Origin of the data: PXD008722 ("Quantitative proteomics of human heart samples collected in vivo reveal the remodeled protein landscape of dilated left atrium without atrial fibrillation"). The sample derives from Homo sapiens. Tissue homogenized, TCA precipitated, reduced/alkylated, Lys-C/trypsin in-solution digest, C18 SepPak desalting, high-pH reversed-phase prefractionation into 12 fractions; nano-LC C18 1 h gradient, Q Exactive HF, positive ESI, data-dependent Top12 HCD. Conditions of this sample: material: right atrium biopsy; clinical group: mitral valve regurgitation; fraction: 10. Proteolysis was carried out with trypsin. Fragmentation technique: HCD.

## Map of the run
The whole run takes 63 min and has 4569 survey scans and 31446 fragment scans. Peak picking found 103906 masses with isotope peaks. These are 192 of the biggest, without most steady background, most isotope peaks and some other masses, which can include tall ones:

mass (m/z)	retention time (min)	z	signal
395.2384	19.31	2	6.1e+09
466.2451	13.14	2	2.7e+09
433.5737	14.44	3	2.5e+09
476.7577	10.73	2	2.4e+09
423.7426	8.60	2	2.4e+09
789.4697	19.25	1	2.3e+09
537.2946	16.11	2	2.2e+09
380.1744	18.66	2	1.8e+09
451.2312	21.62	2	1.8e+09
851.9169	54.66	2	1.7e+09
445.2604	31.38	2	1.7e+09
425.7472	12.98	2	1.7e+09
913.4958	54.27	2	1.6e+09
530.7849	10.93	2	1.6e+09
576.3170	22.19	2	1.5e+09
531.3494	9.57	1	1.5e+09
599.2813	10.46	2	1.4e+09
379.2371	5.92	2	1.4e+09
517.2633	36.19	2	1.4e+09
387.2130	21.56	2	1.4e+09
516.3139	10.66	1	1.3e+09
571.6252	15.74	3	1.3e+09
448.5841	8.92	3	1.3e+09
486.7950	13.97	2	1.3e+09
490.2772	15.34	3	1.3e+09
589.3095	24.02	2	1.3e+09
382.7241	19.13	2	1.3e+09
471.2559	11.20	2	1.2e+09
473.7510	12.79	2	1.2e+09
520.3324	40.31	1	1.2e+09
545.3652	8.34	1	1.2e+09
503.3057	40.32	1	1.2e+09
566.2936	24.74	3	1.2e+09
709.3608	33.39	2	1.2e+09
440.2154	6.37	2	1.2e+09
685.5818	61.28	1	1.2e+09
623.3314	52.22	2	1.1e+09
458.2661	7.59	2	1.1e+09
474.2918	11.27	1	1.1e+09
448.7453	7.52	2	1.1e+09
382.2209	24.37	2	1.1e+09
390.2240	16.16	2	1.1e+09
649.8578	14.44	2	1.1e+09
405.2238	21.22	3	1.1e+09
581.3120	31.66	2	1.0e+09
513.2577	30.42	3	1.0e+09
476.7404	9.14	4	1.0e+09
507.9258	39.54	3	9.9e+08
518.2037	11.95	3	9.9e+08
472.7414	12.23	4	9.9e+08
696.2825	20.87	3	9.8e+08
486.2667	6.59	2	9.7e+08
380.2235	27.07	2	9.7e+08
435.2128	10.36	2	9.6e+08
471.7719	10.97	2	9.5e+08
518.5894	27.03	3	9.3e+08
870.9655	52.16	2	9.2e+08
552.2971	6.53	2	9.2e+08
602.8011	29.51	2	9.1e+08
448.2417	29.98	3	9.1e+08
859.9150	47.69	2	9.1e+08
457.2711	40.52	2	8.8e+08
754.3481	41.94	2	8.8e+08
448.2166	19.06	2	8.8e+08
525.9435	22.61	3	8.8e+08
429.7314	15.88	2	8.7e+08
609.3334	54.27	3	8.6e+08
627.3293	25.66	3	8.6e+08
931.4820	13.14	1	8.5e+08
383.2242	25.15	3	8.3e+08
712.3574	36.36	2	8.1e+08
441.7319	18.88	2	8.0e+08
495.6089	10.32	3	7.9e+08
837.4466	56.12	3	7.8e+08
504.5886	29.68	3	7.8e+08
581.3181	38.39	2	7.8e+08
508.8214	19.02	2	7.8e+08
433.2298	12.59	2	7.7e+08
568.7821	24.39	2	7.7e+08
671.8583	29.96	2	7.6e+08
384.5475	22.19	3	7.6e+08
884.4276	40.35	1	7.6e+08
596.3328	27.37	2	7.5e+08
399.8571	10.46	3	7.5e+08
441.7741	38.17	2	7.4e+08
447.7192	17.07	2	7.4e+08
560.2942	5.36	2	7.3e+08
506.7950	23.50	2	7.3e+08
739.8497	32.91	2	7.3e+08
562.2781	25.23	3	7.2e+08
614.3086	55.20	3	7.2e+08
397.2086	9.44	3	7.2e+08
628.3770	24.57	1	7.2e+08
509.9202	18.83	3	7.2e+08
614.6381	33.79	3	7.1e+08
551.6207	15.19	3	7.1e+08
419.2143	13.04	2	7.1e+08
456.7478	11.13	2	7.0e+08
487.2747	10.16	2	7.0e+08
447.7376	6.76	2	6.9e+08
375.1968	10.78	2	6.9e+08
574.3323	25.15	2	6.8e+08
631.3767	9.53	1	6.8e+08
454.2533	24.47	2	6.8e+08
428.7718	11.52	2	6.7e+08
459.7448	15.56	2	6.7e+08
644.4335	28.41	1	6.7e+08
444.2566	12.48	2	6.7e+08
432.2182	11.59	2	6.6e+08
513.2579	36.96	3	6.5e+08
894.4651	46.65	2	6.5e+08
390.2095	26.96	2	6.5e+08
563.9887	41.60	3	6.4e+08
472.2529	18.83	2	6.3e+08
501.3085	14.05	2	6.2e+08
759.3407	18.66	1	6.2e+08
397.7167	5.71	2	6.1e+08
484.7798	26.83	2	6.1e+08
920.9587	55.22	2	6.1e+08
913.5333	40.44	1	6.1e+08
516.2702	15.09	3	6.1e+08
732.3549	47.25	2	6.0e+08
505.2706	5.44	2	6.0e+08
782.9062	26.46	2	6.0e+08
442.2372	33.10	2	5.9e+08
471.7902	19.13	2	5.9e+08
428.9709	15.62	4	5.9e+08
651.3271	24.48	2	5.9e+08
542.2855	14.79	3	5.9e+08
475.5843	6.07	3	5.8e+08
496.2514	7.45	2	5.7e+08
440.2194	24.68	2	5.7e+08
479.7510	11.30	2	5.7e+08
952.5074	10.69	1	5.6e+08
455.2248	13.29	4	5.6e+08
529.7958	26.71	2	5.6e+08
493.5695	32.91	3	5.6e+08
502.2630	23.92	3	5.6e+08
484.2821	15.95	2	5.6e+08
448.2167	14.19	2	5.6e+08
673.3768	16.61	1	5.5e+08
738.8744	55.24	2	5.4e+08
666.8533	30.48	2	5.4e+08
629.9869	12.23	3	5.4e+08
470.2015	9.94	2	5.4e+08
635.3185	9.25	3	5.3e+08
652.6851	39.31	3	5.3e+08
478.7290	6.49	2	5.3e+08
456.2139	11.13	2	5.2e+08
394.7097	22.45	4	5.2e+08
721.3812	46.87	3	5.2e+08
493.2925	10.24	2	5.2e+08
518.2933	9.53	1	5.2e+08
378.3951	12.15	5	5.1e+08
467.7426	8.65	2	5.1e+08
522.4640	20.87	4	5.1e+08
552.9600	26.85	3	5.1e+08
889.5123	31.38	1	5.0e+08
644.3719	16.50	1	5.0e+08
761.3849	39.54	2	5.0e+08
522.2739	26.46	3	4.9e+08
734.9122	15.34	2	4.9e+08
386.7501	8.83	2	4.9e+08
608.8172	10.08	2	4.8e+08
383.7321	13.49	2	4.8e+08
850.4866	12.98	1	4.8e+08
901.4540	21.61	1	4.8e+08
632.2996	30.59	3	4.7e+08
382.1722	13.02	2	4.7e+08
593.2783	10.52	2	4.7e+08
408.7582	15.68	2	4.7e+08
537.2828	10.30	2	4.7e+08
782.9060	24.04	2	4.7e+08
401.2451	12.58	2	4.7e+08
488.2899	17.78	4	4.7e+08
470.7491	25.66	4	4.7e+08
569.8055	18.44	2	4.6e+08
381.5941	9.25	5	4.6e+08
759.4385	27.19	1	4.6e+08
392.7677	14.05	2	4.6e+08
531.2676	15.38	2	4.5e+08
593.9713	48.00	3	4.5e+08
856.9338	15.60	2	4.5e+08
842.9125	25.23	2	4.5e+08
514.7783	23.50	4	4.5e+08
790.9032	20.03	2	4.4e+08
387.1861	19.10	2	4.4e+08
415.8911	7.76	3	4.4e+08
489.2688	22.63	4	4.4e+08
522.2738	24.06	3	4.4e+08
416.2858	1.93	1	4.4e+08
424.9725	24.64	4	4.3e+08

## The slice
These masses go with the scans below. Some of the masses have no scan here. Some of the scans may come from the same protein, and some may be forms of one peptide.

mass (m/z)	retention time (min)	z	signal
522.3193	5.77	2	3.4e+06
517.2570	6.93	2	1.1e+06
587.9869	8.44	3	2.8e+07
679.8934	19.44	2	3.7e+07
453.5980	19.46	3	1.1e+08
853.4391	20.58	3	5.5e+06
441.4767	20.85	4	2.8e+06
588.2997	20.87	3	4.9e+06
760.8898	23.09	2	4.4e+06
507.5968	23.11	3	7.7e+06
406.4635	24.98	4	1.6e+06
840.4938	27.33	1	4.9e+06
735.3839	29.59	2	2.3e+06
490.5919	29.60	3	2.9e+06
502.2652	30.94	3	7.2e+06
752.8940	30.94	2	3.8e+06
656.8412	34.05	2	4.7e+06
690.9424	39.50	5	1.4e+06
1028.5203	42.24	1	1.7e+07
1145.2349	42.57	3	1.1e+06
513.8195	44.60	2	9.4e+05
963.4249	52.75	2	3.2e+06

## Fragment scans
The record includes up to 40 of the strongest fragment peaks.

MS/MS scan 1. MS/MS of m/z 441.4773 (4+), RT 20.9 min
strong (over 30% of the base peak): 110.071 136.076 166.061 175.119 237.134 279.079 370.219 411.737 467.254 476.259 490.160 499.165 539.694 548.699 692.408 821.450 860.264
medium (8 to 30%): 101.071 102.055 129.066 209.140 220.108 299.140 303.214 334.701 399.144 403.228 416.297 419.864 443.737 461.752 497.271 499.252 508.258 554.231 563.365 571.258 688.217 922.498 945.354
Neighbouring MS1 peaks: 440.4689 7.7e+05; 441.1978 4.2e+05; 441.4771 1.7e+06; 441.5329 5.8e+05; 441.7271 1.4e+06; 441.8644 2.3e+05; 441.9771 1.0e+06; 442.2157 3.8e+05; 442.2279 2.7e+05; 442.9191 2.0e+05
Proposed sequence: GQRDNAGAATEEFIKR
Assignment confidence: 99%
Competing matches: nothing close
Protein: Fructose-bisphosphate aldolase C (ALDOC, P09972)
Peak identities: 175.119: y1, 303.214: y2, 416.297: y3, 563.365: y4, 692.408: y5, 821.450: y6, 922.498: y7, 461.752: y7^2, 497.271: y8^2, 571.258: b5, 220.108: b4-H2O^2, 554.231: b5-NH3, 101.071: Imm-Q, 102.055: Imm-E

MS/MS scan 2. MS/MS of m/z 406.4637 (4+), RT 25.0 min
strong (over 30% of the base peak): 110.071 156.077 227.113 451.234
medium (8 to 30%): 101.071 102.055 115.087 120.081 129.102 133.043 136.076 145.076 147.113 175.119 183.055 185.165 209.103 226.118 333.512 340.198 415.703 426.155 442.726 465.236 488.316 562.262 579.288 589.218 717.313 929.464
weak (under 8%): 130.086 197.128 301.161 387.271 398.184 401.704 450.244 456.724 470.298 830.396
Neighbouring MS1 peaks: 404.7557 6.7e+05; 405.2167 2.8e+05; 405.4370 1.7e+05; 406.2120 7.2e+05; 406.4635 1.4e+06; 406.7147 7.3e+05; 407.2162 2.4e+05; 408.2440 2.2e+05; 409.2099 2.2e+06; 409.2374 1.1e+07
Proposed sequence: C(+57.02)GAHYKLVPQQLAH isolated at M+1
Assignment confidence: 99%
Competing matches: nothing close
Protein: Cytochrome c oxidase subunit 5B, mitochondrial (COX5B, P10606)
Peak identities: 156.077: y1, 227.113: y2, 340.198: y3, 426.155: b4, 589.218: b5, 717.313: b6, 830.396: b7, 415.703: b7^2, 929.464: b8, 465.236: b8^2, 209.103: y2-H2O, 450.244: y4-H2O, 451.234: y4-NH3, 226.118: y4-NH3^2, 579.288: y5-NH3, 456.724: b8-NH3^2, 133.043: a1, 401.704: precursor-H2O^4, 197.128: internal-VP, 101.071: Imm-Q, 110.071: Imm-H, 136.076: Imm-Y

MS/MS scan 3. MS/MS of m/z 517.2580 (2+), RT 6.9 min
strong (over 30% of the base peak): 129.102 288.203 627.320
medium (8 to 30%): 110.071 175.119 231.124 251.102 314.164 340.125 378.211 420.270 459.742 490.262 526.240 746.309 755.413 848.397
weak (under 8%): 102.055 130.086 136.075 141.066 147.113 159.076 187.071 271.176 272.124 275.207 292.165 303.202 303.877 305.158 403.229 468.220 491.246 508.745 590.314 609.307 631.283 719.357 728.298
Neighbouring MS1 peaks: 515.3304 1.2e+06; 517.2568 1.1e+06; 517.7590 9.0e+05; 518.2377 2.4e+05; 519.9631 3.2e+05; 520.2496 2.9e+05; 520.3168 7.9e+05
Proposed sequence: DYKHSDLR
Assignment confidence: 99%
Competing matches: nothing close
Protein: Adenylyl cyclase-associated protein 2 (CAP2, P40123)
Peak identities: 175.119: y1, 288.203: y2, 403.229: y3, 490.262: y4, 627.320: y5, 314.164: y5^2, 755.413: y6, 378.211: y6^2, 459.742: y7^2, 631.283: b5, 746.309: b6, 271.176: y2-NH3, 609.307: y5-H2O, 305.158: y5-H2O^2, 526.240: b4-H2O, 728.298: b6-H2O, 251.102: a2, 508.745: precursor-NH3^2, 292.165: internal-YK, 340.125: internal-HSD, 468.220: internal-KHSD, 110.071: Imm-H, 136.075: Imm-Y

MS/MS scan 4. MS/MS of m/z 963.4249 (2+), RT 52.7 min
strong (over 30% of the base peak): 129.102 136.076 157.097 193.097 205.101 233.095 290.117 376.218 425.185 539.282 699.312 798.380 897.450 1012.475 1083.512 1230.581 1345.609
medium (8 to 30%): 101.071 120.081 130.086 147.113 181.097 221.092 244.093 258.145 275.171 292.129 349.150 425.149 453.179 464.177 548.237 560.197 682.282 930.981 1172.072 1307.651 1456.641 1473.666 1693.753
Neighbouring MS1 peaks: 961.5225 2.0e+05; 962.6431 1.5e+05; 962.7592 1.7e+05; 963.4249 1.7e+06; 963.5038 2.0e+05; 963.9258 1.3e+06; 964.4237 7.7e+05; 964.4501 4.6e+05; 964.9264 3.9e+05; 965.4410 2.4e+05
Proposed sequence: TMGYQDFADVVC(+57.02)YTQK
Assignment confidence: 99%
Competing matches: nothing close
Protein: Complement factor I (CFI, P05156)
Peak identities: 147.113: y1, 275.171: y2, 376.218: y3, 539.282: y4, 699.312: y5, 798.380: y6, 897.450: y7, 1012.475: y8, 1083.512: y9, 1230.581: y10, 1345.609: y11, 1473.666: y12, 1693.753: y14, 233.095: b2, 290.117: b3, 453.179: b4, 129.102: y1-H2O, 130.086: y1-NH3, 258.145: y2-NH3, 682.282: y5-NH3, 1456.641: y12-NH3, 205.101: a2, 425.185: a4, 193.097: internal-GY-CO, 221.092: internal-GY, 244.093: internal-QD, 292.129: internal-YQ, 349.150: internal-GYQ, 425.149: internal-C(+57.02)YT, 464.177: internal-GYQD, 101.071: Imm-Q, 120.081: Imm-F, 136.076: Imm-Y

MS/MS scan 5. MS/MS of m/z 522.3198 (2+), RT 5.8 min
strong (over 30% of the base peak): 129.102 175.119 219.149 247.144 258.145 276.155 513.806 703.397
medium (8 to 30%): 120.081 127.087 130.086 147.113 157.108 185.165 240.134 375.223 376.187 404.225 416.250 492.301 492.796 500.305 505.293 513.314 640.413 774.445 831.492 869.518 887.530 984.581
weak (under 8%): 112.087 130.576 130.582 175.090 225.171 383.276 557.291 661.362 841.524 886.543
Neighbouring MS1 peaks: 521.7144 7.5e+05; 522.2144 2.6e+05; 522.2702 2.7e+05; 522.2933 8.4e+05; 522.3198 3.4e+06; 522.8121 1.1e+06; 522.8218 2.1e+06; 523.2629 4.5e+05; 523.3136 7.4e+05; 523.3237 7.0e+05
Proposed sequence: RIIKETQR
Assignment confidence: 99%
Competing matches: nothing close
Protein: Ubiquitin-conjugating enzyme E2 N (UBE2N, P61088) (or a close relative)
Peak identities: 175.119: y1, 404.225: y3, 661.362: y5, 774.445: y6, 887.530: y7, 383.276: b3, 640.413: b5, 869.518: b7, 157.108: y1-H2O, 841.524: a7, 513.314: precursor-H2O^2, 513.806: precursor-NH3^2, 112.087: Imm-R-NH3

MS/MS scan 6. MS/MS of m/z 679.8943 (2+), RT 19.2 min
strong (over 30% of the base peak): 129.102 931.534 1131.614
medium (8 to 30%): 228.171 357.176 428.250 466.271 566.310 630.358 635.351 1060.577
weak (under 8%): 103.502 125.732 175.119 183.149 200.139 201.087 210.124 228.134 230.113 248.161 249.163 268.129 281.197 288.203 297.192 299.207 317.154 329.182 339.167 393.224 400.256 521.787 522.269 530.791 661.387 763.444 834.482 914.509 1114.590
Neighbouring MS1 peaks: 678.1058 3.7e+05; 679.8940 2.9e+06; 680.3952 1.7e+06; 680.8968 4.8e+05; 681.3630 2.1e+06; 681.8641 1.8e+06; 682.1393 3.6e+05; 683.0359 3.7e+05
Proposed sequence: VKAEPAKIEAFR
Assignment confidence: 99%
Competing matches: nothing close
Protein: Phosphoglycerate kinase 1 (PGK1, P00558)
Peak identities: 175.119: y1, 393.224: y3, 522.269: y4, 635.351: y5, 763.444: y6, 834.482: y7, 931.534: y8, 466.271: y8^2, 1060.577: y9, 530.791: y9^2, 1131.614: y10, 566.310: y10^2, 630.358: y11^2, 228.171: b2, 299.207: b3, 428.250: b4, 914.509: y8-NH3, 521.787: y9-H2O^2, 1114.590: y10-NH3, 281.197: b3-H2O, 400.256: a4, 200.139: internal-KA, 201.087: internal-AE, 297.192: internal-PAK, 329.182: internal-KAE

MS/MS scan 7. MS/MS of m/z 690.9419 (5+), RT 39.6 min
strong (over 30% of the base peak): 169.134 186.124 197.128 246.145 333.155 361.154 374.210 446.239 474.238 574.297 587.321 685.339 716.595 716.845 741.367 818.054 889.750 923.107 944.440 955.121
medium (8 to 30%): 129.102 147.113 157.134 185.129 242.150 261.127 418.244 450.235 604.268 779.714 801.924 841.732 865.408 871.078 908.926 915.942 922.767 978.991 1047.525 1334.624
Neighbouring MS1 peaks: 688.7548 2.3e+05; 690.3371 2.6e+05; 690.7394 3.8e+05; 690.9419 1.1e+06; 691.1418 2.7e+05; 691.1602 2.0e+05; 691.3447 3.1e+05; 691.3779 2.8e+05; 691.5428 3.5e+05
Proposed sequence: NVM(+15.99)LLPVGSADDGAHSQNEKLNRYNYIEGTK isolated at M+1
Assignment confidence: 90%
Competing matches: nothing close
Protein: Cytosolic non-specific dipeptidase (CNDP2, Q96KP4)
Peak identities: 147.113: y1, 978.991: y16^2, 1047.525: y17^2, 741.367: y19^3, 779.714: y20^3, 818.054: y21^3, 841.732: y22^3, 889.750: y24^3, 922.767: y25^3, 955.121: y26^3, 361.154: b3, 474.238: b4, 587.321: b5, 129.102: y1-H2O, 186.124: a2, 333.155: a3, 169.134: internal-PV-CO, 197.128: internal-PV, 261.127: internal-M(+15.99)L, 374.210: internal-M(+15.99)LL, 923.107: y25^3 isotope

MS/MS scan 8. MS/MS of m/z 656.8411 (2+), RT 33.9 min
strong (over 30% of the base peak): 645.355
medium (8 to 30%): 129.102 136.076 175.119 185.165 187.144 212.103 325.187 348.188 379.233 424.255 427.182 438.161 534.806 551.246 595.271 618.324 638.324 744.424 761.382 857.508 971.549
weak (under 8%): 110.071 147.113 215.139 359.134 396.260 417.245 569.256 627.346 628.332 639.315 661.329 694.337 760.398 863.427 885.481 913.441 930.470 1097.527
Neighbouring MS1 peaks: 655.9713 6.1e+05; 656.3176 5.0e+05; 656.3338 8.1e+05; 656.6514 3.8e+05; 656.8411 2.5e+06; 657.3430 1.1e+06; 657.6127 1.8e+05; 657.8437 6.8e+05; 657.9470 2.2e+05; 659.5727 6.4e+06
Proposed sequence: EDPNLVPSISNK
Assignment confidence: 99%
Competing matches: nothing close
Protein: Cytochrome c oxidase subunit 5B, mitochondrial (COX5B, P10606)
Peak identities: 147.113: y1, 348.188: y3, 645.355: y6, 744.424: y7, 857.508: y8, 971.549: y9, 534.806: y10^2, 569.256: b5, 129.102: y1-H2O, 627.346: y6-H2O, 628.332: y6-NH3, 438.161: b4-H2O, 551.246: b5-H2O, 212.103: internal-PN, 325.187: internal-PNL, 424.255: internal-PNLV

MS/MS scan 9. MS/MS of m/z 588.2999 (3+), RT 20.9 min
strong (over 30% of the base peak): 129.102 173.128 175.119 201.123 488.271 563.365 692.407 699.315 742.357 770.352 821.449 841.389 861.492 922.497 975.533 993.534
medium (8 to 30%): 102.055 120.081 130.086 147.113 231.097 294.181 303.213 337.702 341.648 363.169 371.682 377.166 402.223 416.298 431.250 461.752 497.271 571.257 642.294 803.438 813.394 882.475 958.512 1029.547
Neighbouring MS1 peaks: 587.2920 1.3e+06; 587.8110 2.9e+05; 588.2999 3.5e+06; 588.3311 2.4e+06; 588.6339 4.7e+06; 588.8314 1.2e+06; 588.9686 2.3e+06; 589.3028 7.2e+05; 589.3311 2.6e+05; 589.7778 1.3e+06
The same neutral mass as scan 1, in a different charge state and at about the same time. The peaks in common include that scan's y2, y3, y4, y5, y6, y7, y7^2 and y8^2.
Proposed sequence: GQRDNAGAATEEFIKR
Assignment confidence: 99%
Competing matches: nothing close
Protein: Fructose-bisphosphate aldolase C (ALDOC, P09972)
Peak identities: 175.119: y1, 303.213: y2, 416.298: y3, 563.365: y4, 692.407: y5, 821.449: y6, 922.497: y7, 461.752: y7^2, 993.534: y8, 497.271: y8^2, 571.257: b5, 642.294: b6, 699.315: b7, 770.352: b8, 841.389: b9, 337.702: y5-H2O^2, 803.438: y6-H2O, 402.223: y6-H2O^2, 341.648: b7-NH3^2, 377.166: b8-NH3^2, 742.357: a8, 813.394: a9, 231.097: internal-TE, 102.055: Imm-E, 120.081: Imm-F
Probable second peptide in the scan: SLNPNRVTFK (2+, m/z 588.33): 147.113: y1, 201.123: b2, 294.181: y2, 861.492: y7, 882.475: b8, 975.533: y8, 1029.547: b9

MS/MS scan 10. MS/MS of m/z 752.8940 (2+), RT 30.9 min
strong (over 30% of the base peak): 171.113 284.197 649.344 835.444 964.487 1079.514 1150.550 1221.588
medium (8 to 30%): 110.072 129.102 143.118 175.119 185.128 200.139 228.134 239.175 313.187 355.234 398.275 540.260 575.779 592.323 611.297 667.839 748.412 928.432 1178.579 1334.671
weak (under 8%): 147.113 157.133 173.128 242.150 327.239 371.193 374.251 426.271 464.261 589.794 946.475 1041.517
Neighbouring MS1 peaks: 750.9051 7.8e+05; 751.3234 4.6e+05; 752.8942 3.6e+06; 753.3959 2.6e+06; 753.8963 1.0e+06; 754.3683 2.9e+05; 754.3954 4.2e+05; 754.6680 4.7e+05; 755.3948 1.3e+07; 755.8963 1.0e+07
Proposed sequence: GILAADESVGSMAKR
Assignment confidence: 99%
Competing matches: nothing close
Protein: Fructose-bisphosphate aldolase C (ALDOC, P09972)
Peak identities: 175.119: y1, 374.251: y3, 592.323: y5, 649.344: y6, 748.412: y7, 835.444: y8, 964.487: y9, 1079.514: y10, 540.260: y10^2, 1150.550: y11, 575.779: y11^2, 1221.588: y12, 611.297: y12^2, 1334.671: y13, 667.839: y13^2, 171.113: b2, 284.197: b3, 355.234: b4, 426.271: b5, 946.475: y9-H2O, 143.118: a2, 327.239: a4, 398.275: a5, 157.133: internal-LA-CO, 185.128: internal-LA, 200.139: internal-AK, 371.193: internal-LAAD

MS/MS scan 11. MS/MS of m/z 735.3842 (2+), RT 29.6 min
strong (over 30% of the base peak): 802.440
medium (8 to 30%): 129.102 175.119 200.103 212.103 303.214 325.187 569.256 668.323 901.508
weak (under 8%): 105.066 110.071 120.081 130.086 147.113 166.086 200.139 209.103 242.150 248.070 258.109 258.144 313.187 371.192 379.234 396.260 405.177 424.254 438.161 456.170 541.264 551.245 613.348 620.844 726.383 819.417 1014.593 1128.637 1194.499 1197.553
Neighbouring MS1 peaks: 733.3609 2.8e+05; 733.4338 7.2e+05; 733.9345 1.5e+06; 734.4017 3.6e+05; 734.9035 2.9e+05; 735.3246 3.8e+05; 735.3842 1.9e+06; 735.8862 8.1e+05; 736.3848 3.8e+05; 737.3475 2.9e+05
Relative to scan 8, the neutral mass is about 157.09 Da heavier. Shared peaks include that scan's b5. Shifted by that mass, divided by the ion's charge: that scan's y6 to 802.440 (y7 here), y7 to 901.508 (y8 here), y8 to 1014.593 (y9 here), y9 to 1128.637 (y10 here), y10^2 to 613.348 (y11^2 here).
Proposed sequence: EDPNLVPSISN(+0.98)KR
Assignment confidence: 98%
Competing matches: nothing close
Protein: Cytochrome c oxidase subunit 5B, mitochondrial (COX5B, P10606)
Peak identities: 175.119: y1, 303.214: y2, 802.440: y7, 901.508: y8, 1014.593: y9, 1128.637: y10, 613.348: y11^2, 456.170: b4, 569.256: b5, 668.323: b6, 438.161: b4-H2O, 551.245: b5-H2O, 541.264: a5, 726.383: precursor-H2O^2, 212.103: internal-PN, 325.187: internal-PNL, 424.254: internal-PNLV

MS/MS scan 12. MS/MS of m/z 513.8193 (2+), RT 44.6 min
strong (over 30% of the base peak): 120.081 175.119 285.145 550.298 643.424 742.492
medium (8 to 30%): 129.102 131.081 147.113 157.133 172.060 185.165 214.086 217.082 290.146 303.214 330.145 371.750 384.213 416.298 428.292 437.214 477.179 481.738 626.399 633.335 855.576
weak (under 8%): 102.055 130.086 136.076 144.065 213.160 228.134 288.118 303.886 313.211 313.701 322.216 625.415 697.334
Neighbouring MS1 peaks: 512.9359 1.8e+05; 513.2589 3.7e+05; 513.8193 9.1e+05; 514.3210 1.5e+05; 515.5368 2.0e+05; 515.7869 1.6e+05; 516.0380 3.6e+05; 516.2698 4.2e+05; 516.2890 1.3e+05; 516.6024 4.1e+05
Proposed sequence: (+42.01)-ELVQVLKR
Assignment confidence: 99%
Competing matches: nothing close
Protein: NADH dehydrogenase [ubiquinone] 1 alpha subcomplex subunit 12 (NDUFA12, Q9UI09)
Peak identities: 175.119: y1, 303.214: y2, 416.298: y3, 643.424: y5, 322.216: y5^2, 742.492: y6, 371.750: y6^2, 855.576: y7, 428.292: y7^2, 172.060: b1, 285.145: b2, 384.213: b3, 626.399: y5-NH3, 313.701: y5-NH3^2, 144.065: a1, 185.165: internal-LV-CO, 213.160: internal-LV, 228.134: internal-VQ, 102.055: Imm-E

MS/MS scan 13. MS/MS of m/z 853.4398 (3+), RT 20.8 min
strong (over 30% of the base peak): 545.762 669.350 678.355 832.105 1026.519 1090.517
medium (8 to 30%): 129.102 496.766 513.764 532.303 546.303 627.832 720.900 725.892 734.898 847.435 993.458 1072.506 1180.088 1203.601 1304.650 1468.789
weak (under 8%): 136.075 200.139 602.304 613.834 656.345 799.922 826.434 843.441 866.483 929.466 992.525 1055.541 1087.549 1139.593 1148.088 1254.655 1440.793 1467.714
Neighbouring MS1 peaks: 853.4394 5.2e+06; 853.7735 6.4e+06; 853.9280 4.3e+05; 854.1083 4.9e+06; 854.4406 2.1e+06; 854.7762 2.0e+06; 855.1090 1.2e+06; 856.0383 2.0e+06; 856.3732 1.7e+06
Proposed sequence: no peptide assigned

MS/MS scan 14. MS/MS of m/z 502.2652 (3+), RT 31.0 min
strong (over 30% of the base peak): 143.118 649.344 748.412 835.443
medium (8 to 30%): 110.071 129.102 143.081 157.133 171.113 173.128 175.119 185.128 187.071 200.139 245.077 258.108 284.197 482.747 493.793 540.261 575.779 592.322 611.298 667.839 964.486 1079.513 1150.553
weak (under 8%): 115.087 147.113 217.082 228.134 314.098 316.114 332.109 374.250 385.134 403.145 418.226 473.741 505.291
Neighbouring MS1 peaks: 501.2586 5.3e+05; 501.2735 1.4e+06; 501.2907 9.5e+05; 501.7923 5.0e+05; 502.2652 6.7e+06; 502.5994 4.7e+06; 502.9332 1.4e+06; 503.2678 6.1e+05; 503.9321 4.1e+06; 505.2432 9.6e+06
The same neutral mass as scan 10, in a different charge state and at about the same time. Shared peaks include scan 10's y8, y9, y10, y10^2, y11, y11^2, y12^2 and y13^2.
Proposed sequence: GILAADESVGSMAKR
Assignment confidence: 99%
Competing matches: nothing close
Protein: Fructose-bisphosphate aldolase C (ALDOC, P09972)
Peak identities: 175.119: y1, 374.250: y3, 505.291: y4, 592.322: y5, 649.344: y6, 748.412: y7, 835.443: y8, 418.226: y8^2, 964.486: y9, 482.747: y9^2, 1079.513: y10, 540.261: y10^2, 1150.553: y11, 575.779: y11^2, 611.298: y12^2, 667.839: y13^2, 171.113: b2, 284.197: b3, 473.741: y9-H2O^2, 143.118: a2, 115.087: internal-AA-CO, 143.081: internal-AA, 157.133: internal-LA-CO, 185.128: internal-LA, 187.071: internal-AD, 200.139: internal-AK, 217.082: internal-ES, 245.077: internal-DE, 258.108: internal-AAD, 314.098: internal-DES-H2O, 316.114: internal-ADE, 332.109: internal-DES, 403.145: internal-ADES

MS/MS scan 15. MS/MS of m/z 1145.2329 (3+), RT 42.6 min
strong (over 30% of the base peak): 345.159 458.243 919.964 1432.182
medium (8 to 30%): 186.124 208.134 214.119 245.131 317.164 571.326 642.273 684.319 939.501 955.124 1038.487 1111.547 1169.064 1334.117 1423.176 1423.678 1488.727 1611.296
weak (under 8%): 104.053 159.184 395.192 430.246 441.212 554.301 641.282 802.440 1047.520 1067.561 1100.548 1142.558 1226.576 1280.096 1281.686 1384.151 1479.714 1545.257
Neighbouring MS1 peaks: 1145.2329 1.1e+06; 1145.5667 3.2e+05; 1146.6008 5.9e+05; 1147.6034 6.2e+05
Proposed sequence: NVMLLPVGSADDGAHSQNEKLNRYNYIEGTK
Assignment confidence: 90%
Competing matches: nothing close
Protein: Cytosolic non-specific dipeptidase (CNDP2, Q96KP4)
Peak identities: 1047.520: y17^2, 1111.547: y19^2, 1169.064: y20^2, 1226.576: y21^2, 1334.117: y24^2, 1432.182: y26^2, 1488.727: y27^2, 1545.257: y28^2, 214.119: b2, 345.159: b3, 458.243: b4, 571.326: b5, 1423.176: y26-H2O^2, 1423.678: y26-NH3^2, 1479.714: y27-H2O^2, 441.212: b4-NH3, 554.301: b5-NH3, 186.124: a2, 317.164: a3, 430.246: a4, 245.131: internal-ML, 104.053: Imm-M

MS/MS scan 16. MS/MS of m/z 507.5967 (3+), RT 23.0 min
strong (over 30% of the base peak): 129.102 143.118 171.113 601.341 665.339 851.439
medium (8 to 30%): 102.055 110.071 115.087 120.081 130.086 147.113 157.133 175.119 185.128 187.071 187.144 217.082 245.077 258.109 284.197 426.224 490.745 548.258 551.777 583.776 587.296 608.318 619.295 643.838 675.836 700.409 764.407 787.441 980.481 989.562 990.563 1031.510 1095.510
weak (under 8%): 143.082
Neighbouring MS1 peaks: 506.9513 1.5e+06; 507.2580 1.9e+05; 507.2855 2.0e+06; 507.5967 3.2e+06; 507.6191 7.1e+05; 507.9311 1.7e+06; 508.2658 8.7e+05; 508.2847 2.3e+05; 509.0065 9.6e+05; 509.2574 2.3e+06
Compared with scan 14, this peptide measures about 15.99 Da heavier. The peaks in common include that scan's b2, b3 and y1. Shifted by that mass, divided by the ion's charge: scan 14's y5 to 608.318, y6 to 665.339, y7 to 764.407, y8 to 851.439, y8^2 to 426.224.
Proposed sequence: GILAADESVGSM(+15.99)AKR
Assignment confidence: 99%
Competing matches: nothing close
Protein: Fructose-bisphosphate aldolase C (ALDOC, P09972)
Peak identities: 175.119: y1, 608.318: y5, 665.339: y6, 764.407: y7, 851.439: y8, 426.224: y8^2, 980.481: y9, 490.745: y9^2, 1095.510: y10, 548.258: y10^2, 583.776: y11^2, 619.295: y12^2, 675.836: y13^2, 171.113: b2, 284.197: b3, 601.341: y6-CH4SO, 700.409: y7-CH4SO, 787.441: y8-CH4SO, 1031.510: y10-CH4SO, 551.777: y11-CH4SO^2, 587.296: y12-CH4SO^2, 643.838: y13-CH4SO^2, 143.118: a2, 115.087: internal-AA-CO, 143.082: internal-AA, 157.133: internal-LA-CO, 185.128: internal-LA, 187.071: internal-AD, 217.082: internal-ES, 245.077: internal-DE, 258.109: internal-AAD, 102.055: Imm-E

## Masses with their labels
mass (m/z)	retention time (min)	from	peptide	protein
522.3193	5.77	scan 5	RIIKETQR	UBE2N (or a close relative)
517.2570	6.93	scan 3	DYKHSDLR	CAP2
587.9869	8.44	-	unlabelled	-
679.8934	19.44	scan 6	VKAEPAKIEAFR	PGK1
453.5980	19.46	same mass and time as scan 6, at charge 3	VKAEPAKIEAFR	PGK1
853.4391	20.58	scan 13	unlabelled	-
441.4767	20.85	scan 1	GQRDNAGAATEEFIKR	ALDOC
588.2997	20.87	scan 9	GQRDNAGAATEEFIKR	ALDOC
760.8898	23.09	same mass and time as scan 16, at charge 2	GILAADESVGSM(+15.99)AKR	ALDOC
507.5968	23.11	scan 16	GILAADESVGSM(+15.99)AKR	ALDOC
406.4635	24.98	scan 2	C(+57.02)GAHYKLVPQQLAH isolated at M+1	COX5B
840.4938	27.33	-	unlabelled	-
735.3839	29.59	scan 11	EDPNLVPSISN(+0.98)KR	COX5B
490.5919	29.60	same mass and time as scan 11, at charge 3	EDPNLVPSISN(+0.98)KR	COX5B
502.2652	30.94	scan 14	GILAADESVGSMAKR	ALDOC
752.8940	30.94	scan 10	GILAADESVGSMAKR	ALDOC
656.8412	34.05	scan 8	EDPNLVPSISNK	COX5B
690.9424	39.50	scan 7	NVM(+15.99)LLPVGSADDGAHSQNEKLNRYNYIEGTK isolated at M+1	CNDP2
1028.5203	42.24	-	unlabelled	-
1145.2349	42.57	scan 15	NVMLLPVGSADDGAHSQNEKLNRYNYIEGTK	CNDP2
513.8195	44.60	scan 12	(+42.01)-ELVQVLKR	NDUFA12
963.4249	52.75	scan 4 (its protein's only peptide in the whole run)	TMGYQDFADVVC(+57.02)YTQK	CFI (rests on one peptide)

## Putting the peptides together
- Scans 1, 9, 10, 14 and 16: 2 peptides of Fructose-bisphosphate aldolase C (ALDOC, P09972). These scans cover residues 29-43 and 316-331 of its 364 residues.
- Scans 2, 8 and 11: 3 peptides of Cytochrome c oxidase subunit 5B, mitochondrial (COX5B, P10606). These scans cover residues 75-87 and 116-129 of its 129 residues.